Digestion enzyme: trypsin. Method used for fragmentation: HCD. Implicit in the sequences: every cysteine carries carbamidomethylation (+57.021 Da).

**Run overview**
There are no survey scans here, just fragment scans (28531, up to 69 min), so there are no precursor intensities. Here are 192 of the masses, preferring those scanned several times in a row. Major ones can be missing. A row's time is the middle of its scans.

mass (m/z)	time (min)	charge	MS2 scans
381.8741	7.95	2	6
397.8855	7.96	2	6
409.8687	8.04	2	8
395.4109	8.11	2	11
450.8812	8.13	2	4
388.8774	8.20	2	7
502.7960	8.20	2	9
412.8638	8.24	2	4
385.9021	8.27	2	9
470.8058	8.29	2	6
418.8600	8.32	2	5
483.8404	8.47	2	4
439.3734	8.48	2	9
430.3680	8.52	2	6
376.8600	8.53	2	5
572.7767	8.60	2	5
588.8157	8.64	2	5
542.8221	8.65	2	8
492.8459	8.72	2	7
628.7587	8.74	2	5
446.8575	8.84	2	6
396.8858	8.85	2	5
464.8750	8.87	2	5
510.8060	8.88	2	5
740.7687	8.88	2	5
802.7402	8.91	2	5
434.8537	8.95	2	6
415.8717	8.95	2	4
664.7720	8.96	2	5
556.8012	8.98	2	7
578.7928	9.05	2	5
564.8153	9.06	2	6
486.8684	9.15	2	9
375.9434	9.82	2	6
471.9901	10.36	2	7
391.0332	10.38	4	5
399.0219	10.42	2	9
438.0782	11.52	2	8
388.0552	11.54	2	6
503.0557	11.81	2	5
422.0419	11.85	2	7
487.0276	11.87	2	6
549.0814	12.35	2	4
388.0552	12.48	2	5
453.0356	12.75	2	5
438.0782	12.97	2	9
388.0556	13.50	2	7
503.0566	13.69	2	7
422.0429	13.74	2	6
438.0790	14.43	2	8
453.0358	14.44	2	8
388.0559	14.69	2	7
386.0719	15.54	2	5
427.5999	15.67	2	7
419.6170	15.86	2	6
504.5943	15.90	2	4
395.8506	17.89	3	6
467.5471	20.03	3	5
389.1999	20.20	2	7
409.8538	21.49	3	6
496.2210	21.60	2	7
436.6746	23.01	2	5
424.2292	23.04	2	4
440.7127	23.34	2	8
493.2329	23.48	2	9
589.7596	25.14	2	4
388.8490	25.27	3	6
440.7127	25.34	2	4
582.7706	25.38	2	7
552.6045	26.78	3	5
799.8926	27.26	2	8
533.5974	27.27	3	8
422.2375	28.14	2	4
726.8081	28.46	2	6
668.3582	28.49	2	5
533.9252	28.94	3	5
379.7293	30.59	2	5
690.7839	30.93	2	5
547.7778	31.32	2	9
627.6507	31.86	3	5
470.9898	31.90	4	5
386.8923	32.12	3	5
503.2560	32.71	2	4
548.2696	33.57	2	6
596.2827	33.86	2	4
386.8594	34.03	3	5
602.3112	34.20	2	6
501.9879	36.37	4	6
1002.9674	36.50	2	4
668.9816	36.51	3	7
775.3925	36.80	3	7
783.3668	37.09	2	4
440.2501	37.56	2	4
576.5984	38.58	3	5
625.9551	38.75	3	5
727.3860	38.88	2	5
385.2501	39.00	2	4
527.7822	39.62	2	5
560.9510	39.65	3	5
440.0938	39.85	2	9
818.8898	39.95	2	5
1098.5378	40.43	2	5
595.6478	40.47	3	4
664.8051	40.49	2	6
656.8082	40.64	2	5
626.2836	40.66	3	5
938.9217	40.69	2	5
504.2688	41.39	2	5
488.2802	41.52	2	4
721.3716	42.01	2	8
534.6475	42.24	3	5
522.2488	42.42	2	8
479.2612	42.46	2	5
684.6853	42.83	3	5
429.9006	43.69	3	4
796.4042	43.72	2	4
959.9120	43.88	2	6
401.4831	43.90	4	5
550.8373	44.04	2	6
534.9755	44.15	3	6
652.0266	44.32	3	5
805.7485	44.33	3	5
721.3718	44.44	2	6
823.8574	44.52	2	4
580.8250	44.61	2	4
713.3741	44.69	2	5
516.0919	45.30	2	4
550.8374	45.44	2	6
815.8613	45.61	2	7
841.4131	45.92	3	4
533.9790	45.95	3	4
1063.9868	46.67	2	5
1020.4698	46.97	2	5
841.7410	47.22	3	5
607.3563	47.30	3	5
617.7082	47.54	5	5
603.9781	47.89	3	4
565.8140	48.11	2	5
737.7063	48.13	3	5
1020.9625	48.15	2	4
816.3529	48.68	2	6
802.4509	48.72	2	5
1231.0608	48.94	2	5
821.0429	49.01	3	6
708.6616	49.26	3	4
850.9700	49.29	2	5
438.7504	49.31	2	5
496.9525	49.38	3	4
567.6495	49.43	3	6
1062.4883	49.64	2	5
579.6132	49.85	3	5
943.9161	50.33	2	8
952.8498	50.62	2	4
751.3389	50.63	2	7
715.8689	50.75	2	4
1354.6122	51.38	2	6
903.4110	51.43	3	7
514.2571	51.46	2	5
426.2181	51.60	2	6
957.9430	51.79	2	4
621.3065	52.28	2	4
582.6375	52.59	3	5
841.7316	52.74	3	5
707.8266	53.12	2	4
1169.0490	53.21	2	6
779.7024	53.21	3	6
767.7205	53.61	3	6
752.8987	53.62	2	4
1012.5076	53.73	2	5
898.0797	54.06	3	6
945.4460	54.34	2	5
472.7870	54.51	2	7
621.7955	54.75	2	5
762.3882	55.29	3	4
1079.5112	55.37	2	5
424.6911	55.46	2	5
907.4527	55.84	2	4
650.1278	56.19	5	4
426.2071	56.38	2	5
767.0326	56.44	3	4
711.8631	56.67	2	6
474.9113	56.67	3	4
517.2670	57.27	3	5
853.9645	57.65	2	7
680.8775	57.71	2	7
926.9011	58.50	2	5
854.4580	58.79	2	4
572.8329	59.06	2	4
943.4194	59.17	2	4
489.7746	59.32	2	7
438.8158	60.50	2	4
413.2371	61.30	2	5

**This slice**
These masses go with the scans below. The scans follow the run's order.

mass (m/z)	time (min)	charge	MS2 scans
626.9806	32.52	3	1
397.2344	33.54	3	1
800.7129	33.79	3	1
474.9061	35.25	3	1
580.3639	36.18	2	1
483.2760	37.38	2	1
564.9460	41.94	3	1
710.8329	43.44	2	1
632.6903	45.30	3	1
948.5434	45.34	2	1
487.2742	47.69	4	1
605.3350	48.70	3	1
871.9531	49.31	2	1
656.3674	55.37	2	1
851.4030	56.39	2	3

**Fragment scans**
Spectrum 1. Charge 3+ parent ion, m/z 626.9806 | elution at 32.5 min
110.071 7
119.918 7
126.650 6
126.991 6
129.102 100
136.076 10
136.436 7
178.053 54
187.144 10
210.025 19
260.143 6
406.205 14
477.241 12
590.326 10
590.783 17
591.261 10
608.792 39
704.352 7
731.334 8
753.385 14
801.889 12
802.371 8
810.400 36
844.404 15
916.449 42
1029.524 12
Labelled peaks: 406.205 [y(4)], 477.241 [y(5)], 590.326 [y(6)], 753.385 [y(7)], 916.449 [y(8)], 1029.524 [y(9)], 810.400 [y(14)^2+], 260.143 [b(2)], 801.889 [y(14)-NH3^2+], 844.404 [b(15)-NH3^2+], 591.261 [int(PNQNH)], 704.352 [int(PNQNHI)], 110.071 [H immonium], 136.076 [Y immonium]
Sequence: MKPNQNHIYYIAGSSR
Match probability: 0.90

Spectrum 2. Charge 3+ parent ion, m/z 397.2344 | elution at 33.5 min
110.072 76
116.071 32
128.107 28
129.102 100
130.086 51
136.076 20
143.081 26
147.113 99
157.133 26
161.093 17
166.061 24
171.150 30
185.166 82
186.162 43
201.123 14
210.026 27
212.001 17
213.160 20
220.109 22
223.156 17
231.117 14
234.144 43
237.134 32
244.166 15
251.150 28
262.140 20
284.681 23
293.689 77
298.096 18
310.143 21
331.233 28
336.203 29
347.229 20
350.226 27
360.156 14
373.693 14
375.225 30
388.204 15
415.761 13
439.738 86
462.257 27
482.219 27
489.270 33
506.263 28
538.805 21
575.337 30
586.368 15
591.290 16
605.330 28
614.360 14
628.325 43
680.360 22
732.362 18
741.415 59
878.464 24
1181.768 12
Labelled peaks: 147.113 [y(1)], 331.233 [y(3)], 628.325 [y(5)], 741.415 [y(6)], 878.464 [y(7)], 439.738 [y(7)^2+], 489.270 [y(8)^2+], 538.805 [y(9)^2+], 213.160 [b(2)], 129.102 [y(1)-H2O], 130.086 [y(1)-NH3], 185.166 [a(2)], 336.203 [int(VVH)], 482.219 [int(LCHA)], 110.072 [H immonium]
Sequence: IVVHLCHALK
Match probability: 0.99

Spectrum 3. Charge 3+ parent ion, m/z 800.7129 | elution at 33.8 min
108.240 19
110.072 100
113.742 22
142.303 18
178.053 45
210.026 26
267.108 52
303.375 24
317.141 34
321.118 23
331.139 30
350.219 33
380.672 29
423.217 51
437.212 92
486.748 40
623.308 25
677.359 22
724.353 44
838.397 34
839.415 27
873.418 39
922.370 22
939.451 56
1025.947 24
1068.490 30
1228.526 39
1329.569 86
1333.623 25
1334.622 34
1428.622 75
Labelled peaks: 623.308 [y(5)], 724.353 [y(6)], 838.397 [y(7)], 939.451 [y(8)], 1068.490 [y(9)], 1228.526 [y(10)], 1329.569 [y(11)], 1428.622 [y(12)], 1025.947 [y(18)^2+], 350.219 [b(3)], 873.418 [b(8)], 437.212 [b(8)^2+], 486.748 [b(9)^2+], 267.108 [int(HE)], 110.072 [H immonium]
Sequence: VLHEAEGHVVTCETNTGEVYR
Match probability: 0.99

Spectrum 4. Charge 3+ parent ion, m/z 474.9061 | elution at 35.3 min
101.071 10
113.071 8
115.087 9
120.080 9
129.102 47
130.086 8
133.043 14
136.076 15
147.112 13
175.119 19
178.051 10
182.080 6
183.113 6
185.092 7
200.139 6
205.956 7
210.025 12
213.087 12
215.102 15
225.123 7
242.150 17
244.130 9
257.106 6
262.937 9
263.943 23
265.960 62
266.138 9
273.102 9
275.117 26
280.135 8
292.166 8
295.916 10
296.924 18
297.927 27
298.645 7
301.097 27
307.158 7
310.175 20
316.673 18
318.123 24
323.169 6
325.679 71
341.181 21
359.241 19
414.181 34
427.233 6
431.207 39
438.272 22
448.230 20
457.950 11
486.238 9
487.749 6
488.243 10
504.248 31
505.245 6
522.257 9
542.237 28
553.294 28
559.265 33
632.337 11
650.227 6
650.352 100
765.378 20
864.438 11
Labelled peaks: 147.112 [y(1)], 310.175 [y(2)], 438.272 [y(3)], 553.294 [y(4)], 650.352 [y(5)], 325.679 [y(5)^2+], 765.378 [y(6)], 864.438 [y(7)], 318.123 [b(2)], 431.207 [b(3)], 559.265 [b(4)], 280.135 [b(4)^2+], 129.102 [y(1)-H2O], 130.086 [y(1)-NH3], 292.166 [y(2)-H2O], 632.337 [y(5)-H2O], 316.673 [y(5)-H2O^2+], 487.749 [y(8)-H2O^2+], 488.243 [y(8)-NH3^2+], 301.097 [b(2)-NH3], 414.181 [b(3)-NH3], 542.237 [b(4)-NH3], 133.043 [a(1)], 185.092 [int(DP-CO)], 213.087 [int(DP)], 215.102 [int(VD)], 242.150 [int(LQ)], 244.130 [int(DK)], 341.181 [int(PDK)], 504.248 [int(PDKY)], 101.071 [Q immonium], 136.076 [Y immonium]
Sequence: CR(cit)LQVDPDKYK
Match probability: 0.90

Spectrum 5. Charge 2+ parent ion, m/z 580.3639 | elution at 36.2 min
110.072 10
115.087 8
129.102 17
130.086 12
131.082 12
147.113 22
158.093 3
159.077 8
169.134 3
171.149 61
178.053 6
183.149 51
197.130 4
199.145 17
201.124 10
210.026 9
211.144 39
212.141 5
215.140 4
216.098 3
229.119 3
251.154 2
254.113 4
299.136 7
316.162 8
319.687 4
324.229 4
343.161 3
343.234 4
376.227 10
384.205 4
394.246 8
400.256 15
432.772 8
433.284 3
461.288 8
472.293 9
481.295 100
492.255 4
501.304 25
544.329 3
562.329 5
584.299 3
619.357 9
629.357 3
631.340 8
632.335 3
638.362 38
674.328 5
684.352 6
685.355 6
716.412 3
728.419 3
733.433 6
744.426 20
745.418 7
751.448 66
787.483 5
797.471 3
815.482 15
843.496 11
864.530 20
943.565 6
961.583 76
Labelled peaks: 147.113 [y(1)], 343.234 [y(3)], 400.256 [y(4)], 501.304 [y(5)], 251.154 [y(5)^2+], 638.362 [y(6)], 319.687 [y(6)^2+], 751.448 [y(7)], 376.227 [y(7)^2+], 864.530 [y(8)], 432.772 [y(8)^2+], 961.583 [y(9)], 481.295 [y(9)^2+], 199.145 [b(2)], 129.102 [y(1)-H2O], 130.086 [y(1)-NH3], 733.433 [y(7)-H2O], 943.565 [y(9)-H2O], 472.293 [y(9)-H2O^2+], 171.149 [a(2)], 131.082 [int(TG-CO)], 159.077 [int(TG)], 169.134 [int(VP-CO)], 183.149 [int(PI-CO)], 197.130 [int(VP)], 211.144 [int(PI)], 324.229 [int(PII)], 461.288 [int(PIIH)], 619.357 [int(PIIHTG)], 110.072 [H immonium]
Sequence: VVPIIHTGPVK
Match probability: 0.99

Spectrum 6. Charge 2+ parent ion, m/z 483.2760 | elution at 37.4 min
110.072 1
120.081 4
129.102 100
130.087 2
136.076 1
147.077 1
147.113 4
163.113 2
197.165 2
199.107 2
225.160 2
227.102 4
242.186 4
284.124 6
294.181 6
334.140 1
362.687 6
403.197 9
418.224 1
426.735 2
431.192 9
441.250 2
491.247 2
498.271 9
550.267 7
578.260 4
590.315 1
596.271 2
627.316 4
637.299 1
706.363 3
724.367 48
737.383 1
Labelled peaks: 147.113 [y(1)], 294.181 [y(2)], 441.250 [y(3)], 498.271 [y(4)], 627.316 [y(5)], 724.367 [y(6)], 362.687 [y(6)^2+], 426.735 [y(7)^2+], 242.186 [b(2)], 129.102 [y(1)-H2O], 130.087 [y(1)-NH3], 706.363 [y(6)-H2O], 418.224 [y(7)-NH3^2+], 225.160 [b(2)-NH3], 284.124 [int(PEG)], 334.140 [int(EGF)], 431.192 [int(PEGF)], 578.260 [int(PEGFF)], 120.081 [F immonium]
Sequence: LKPEGFFK
Match probability: 0.99

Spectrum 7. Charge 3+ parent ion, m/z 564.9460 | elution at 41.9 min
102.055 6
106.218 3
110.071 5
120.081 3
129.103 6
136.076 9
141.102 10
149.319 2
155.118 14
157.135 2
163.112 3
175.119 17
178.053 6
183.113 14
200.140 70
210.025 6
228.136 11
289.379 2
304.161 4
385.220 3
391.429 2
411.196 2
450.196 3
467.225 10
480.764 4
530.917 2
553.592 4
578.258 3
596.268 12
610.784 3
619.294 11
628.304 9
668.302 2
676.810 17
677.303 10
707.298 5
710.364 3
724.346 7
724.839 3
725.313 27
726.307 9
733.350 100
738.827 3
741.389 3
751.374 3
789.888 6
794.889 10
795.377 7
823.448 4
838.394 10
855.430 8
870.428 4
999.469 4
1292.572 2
Labelled peaks: 175.119 [y(1)], 304.161 [y(2)], 467.225 [y(3)], 596.268 [y(4)], 725.313 [y(5)], 838.394 [y(6)], 619.294 [y(9)^2+], 676.810 [y(10)^2+], 733.350 [y(11)^2+], 789.888 [y(12)^2+], 228.136 [b(2)], 855.430 [b(7)], 450.196 [y(3)-NH3], 578.258 [y(4)-H2O], 707.298 [y(5)-H2O], 610.784 [y(9)-NH3^2+], 668.302 [y(10)-NH3^2+], 724.346 [y(11)-H2O^2+], 724.839 [y(11)-NH3^2+], 200.140 [a(2)], 385.220 [int(LDR)], 102.055 [E immonium], 136.076 [Y immonium]
Sequence: NILDRNEIEEYER
Match probability: 0.99

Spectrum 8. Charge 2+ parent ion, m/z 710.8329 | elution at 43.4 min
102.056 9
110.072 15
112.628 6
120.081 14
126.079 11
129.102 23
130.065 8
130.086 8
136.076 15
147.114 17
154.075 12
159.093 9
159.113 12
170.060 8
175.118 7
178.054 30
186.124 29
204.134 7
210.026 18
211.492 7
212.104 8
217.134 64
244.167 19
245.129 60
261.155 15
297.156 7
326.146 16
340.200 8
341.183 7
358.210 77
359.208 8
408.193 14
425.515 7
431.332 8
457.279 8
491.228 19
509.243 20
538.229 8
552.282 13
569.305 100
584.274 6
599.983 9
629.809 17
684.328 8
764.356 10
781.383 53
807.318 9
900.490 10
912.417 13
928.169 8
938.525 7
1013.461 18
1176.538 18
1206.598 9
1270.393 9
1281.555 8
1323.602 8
Labelled peaks: 147.114 [y(1)], 244.167 [y(2)], 358.210 [y(3)], 569.305 [y(5)], 684.328 [y(6)], 781.383 [y(7)], 912.417 [y(8)], 1013.461 [y(9)], 1176.538 [y(10)], 1323.602 [y(11)], 245.129 [b(2)], 408.193 [b(3)], 509.243 [b(4)], 129.102 [y(1)-H2O], 130.086 [y(1)-NH3], 340.200 [y(3)-H2O], 341.183 [y(3)-NH3], 552.282 [y(5)-NH3], 764.356 [y(7)-NH3], 491.228 [b(4)-H2O], 217.134 [a(2)], 212.104 [int(PN)], 326.146 [int(PNN)], 538.229 [int(PDPNN)], 120.081 [F immonium], 136.076 [Y immonium]
Sequence: PFYTMPDPNNPK
Match probability: 0.99

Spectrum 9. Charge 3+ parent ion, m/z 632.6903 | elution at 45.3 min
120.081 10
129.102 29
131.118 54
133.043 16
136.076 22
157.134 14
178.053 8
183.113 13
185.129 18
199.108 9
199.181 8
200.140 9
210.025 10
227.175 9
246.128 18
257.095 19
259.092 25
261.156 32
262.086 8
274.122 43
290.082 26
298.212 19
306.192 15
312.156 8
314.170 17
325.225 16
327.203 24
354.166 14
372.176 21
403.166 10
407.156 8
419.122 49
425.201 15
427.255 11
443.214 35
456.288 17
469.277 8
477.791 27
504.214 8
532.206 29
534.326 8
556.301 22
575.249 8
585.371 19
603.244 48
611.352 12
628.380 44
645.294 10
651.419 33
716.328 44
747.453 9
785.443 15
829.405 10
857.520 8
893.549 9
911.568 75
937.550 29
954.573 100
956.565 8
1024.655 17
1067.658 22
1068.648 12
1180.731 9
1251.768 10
Labelled peaks: 261.156 [y(2)], 628.380 [y(5)], 857.520 [y(7)], 954.573 [y(8)], 477.791 [y(8)^2+], 1067.658 [y(9)], 534.326 [y(9)^2+], 1180.731 [y(10)], 1251.768 [y(11)], 747.453 [y(13)^2+], 274.122 [b(2)], 403.166 [b(3)], 532.206 [b(4)], 645.294 [b(5)], 716.328 [b(6)], 829.405 [b(7)], 129.102 [y(1)-H2O], 611.352 [y(5)-NH3], 937.550 [y(8)-NH3], 469.277 [y(8)-NH3^2+], 246.128 [a(2)], 504.214 [a(4)], 298.212 [int(IAI)], 314.170 [int(EIA)], 327.203 [int(PTK)], 354.166 [int(EEI-H2O)], 372.176 [int(EEI)], 419.122 [int(CEE)], 427.255 [int(EIAI)], 443.214 [int(EEIA)], 133.043 [C(cam) immonium]
Sequence: ICEEIAIIPTKPLR(cit)NK
Match probability: 0.80
Also possible: other [0.20]

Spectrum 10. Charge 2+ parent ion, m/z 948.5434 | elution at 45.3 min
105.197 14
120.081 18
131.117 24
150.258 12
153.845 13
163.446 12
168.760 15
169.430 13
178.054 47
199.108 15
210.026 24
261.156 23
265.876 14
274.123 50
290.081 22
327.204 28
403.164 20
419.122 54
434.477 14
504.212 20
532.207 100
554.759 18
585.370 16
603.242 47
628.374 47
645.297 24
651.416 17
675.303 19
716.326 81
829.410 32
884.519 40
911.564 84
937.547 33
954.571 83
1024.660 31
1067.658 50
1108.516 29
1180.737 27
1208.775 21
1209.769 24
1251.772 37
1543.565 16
Labelled peaks: 628.374 [y(5)], 954.571 [y(8)], 1067.658 [y(9)], 1180.737 [y(10)], 1251.772 [y(11)], 274.123 [b(2)], 403.164 [b(3)], 532.207 [b(4)], 645.297 [b(5)], 716.326 [b(6)], 829.410 [b(7)], 937.547 [y(8)-NH3], 504.212 [a(4)], 199.108 [int(PT)], 290.081 [int(CE)], 327.204 [int(PTK)], 419.122 [int(CEE)]
Sequence: ICEEIAIIPTKPLRN(deam)K
Match probability: 0.80
Also possible: other [0.20]

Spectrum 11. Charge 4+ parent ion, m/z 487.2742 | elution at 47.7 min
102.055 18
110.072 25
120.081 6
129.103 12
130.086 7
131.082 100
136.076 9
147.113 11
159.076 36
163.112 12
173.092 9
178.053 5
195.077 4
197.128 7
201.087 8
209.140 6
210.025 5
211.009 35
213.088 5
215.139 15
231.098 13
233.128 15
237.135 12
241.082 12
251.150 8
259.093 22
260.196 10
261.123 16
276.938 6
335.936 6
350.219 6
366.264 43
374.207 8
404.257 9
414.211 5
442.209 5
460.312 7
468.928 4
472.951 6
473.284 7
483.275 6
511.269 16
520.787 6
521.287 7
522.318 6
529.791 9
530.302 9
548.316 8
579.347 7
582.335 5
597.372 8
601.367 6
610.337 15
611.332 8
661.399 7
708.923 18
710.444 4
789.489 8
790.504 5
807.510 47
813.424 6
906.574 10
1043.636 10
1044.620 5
Labelled peaks: 147.113 [y(1)], 260.196 [y(2)], 460.312 [y(4)], 597.372 [y(5)], 807.510 [y(7)], 404.257 [y(7)^2+], 906.574 [y(8)], 1043.636 [y(9)], 522.318 [y(9)^2+], 708.923 [y(12)^2+], 472.951 [y(12)^3+], 159.076 [b(2)], 129.103 [y(1)-H2O], 130.086 [y(1)-NH3], 789.489 [y(7)-H2O], 131.082 [a(2)], 173.092 [int(AE-CO)], 197.128 [int(VP)], 201.087 [int(AE)], 209.140 [int(HV-CO)], 231.098 [int(EE-CO)], 233.128 [int(PY-CO)], 237.135 [int(HV)], 241.082 [int(EE-H2O)], 251.150 [int(LH)], 259.093 [int(EE)], 261.123 [int(PY)], 350.219 [int(LHV)], 374.207 [int(LPY)], 414.211 [int(YLH)], 511.269 [int(PYLH)], 548.316 [int(PLHTV)], 610.337 [int(PYLHV)], 661.399 [int(PLHTVI)], 102.055 [E immonium], 110.072 [H immonium], 136.076 [Y immonium], 473.284 [y(12)^3+ iso1]
Sequence: SAEELPYLHVPLHTVIK
Match probability: 0.99

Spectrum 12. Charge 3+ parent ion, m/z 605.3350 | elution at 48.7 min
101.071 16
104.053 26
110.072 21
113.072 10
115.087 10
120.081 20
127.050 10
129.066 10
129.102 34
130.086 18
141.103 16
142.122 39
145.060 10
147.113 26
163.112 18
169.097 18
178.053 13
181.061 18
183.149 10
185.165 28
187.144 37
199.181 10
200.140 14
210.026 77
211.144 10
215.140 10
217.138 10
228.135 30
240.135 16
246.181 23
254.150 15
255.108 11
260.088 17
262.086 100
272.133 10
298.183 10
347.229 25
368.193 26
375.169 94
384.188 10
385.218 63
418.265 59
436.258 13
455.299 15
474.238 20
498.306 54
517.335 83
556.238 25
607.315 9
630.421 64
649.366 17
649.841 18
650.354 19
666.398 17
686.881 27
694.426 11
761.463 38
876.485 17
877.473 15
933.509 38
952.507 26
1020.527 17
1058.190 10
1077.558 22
Labelled peaks: 147.113 [y(1)], 246.181 [y(2)], 347.229 [y(3)], 418.265 [y(4)], 517.335 [y(5)], 630.421 [y(6)], 761.463 [y(7)], 876.485 [y(8)], 933.509 [y(9)], 1020.527 [y(10)], 1077.558 [y(11)], 228.135 [b(2)], 385.218 [b(3)], 498.306 [b(4)], 298.183 [b(5)^2+], 666.398 [b(6)], 129.102 [y(1)-H2O], 130.086 [y(1)-NH3], 649.841 [y(14)-H2O^2+], 368.193 [b(3)-NH3], 649.366 [b(6)-NH3], 200.140 [a(2)], 101.071 [int(AG-CO)], 127.050 [int(GS-H2O)], 129.066 [int(AG)], 141.103 [int(PA-CO)], 145.060 [int(GS)], 169.097 [int(PA)], 183.149 [int(LP-CO)], 211.144 [int(LP)], 240.135 [int(PAA)], 260.088 [int(SGD)], 272.133 [int(NR(cit))], 384.188 [int(PAAGS)], 104.053 [M immonium]
Sequence: LNR(cit)LPAAGSGDMIVATVK
Match probability: 0.90

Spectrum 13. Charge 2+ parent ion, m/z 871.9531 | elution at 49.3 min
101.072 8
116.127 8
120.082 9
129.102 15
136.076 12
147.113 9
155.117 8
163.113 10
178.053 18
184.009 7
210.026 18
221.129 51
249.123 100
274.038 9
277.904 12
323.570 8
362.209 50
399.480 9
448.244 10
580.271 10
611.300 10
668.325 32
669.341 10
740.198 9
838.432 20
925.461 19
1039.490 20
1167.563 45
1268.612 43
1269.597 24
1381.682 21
Labelled peaks: 147.113 [y(1)], 448.244 [y(4)], 611.300 [y(5)], 668.325 [y(6)], 838.432 [y(8)], 925.461 [y(9)], 1039.490 [y(10)], 1167.563 [y(12)], 1268.612 [y(13)], 1381.682 [y(14)], 249.123 [b(2)], 362.209 [b(3)], 129.102 [y(1)-H2O], 221.129 [a(2)], 120.082 [F immonium], 136.076 [Y immonium]
Sequence: TFLITGANSGIGYETAK
Match probability: 0.99

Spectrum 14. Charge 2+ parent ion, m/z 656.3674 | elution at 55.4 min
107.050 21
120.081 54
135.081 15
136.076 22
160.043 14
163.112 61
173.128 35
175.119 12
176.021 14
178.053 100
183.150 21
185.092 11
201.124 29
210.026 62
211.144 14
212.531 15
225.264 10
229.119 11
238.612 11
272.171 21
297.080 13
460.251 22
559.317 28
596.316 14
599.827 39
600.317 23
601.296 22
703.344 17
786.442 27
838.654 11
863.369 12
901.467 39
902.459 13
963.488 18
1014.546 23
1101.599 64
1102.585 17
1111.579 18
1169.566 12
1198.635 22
Labelled peaks: 175.119 [y(1)], 460.251 [y(4)], 559.317 [y(5)], 786.442 [y(7)], 901.467 [y(8)], 1014.546 [y(9)], 1101.599 [y(10)], 1198.635 [y(11)], 599.827 [y(11)^2+], 211.144 [b(2)], 183.150 [a(2)]
Sequence: IPSIDNIVGLDR
Match probability: 0.99

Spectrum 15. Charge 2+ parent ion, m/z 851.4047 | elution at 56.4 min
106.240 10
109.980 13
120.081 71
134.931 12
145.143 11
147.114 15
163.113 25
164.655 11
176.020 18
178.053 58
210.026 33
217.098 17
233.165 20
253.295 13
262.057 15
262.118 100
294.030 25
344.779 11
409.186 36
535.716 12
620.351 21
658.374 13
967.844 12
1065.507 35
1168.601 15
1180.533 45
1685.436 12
Labelled peaks: 147.114 [y(1)], 1065.507 [y(10)], 1180.533 [y(11)], 262.118 [b(2)], 409.186 [b(3)], 120.081 [F immonium]
Sequence: FNFLDGPCMTATLSK
Match probability: 0.90

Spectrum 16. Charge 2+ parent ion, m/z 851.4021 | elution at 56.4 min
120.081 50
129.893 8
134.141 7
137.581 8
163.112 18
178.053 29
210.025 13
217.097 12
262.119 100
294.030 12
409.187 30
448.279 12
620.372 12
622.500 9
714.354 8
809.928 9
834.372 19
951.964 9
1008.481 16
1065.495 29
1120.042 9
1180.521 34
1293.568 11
The same precursor as scan 15 and at about the same time. Shared peaks include scan 15's b(2), b(3), y(10) and y(11).
Labelled peaks: 448.279 [y(4)], 620.372 [y(6)], 1008.481 [y(9)], 1065.495 [y(10)], 1180.521 [y(11)], 262.119 [b(2)], 409.187 [b(3)], 120.081 [F immonium]
Sequence: FNFLDGPCMTATLSK
Match probability: 0.99

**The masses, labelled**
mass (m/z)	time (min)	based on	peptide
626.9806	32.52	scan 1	MKPNQNHIYYIAGSSR
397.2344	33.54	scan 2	IVVHLCHALK
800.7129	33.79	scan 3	VLHEAEGHVVTCETNTGEVYR
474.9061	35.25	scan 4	CR(cit)LQVDPDKYK
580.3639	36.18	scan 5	VVPIIHTGPVK
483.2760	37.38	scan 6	LKPEGFFK
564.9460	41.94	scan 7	NILDRNEIEEYER
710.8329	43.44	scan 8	PFYTMPDPNNPK
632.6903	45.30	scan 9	ICEEIAIIPTKPLR(cit)NK (uncertain)
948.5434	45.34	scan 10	ICEEIAIIPTKPLRN(deam)K (uncertain)
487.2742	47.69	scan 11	SAEELPYLHVPLHTVIK
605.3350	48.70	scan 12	LNR(cit)LPAAGSGDMIVATVK
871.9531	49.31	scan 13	TFLITGANSGIGYETAK
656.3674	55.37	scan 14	IPSIDNIVGLDR
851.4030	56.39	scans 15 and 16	FNFLDGPCMTATLSK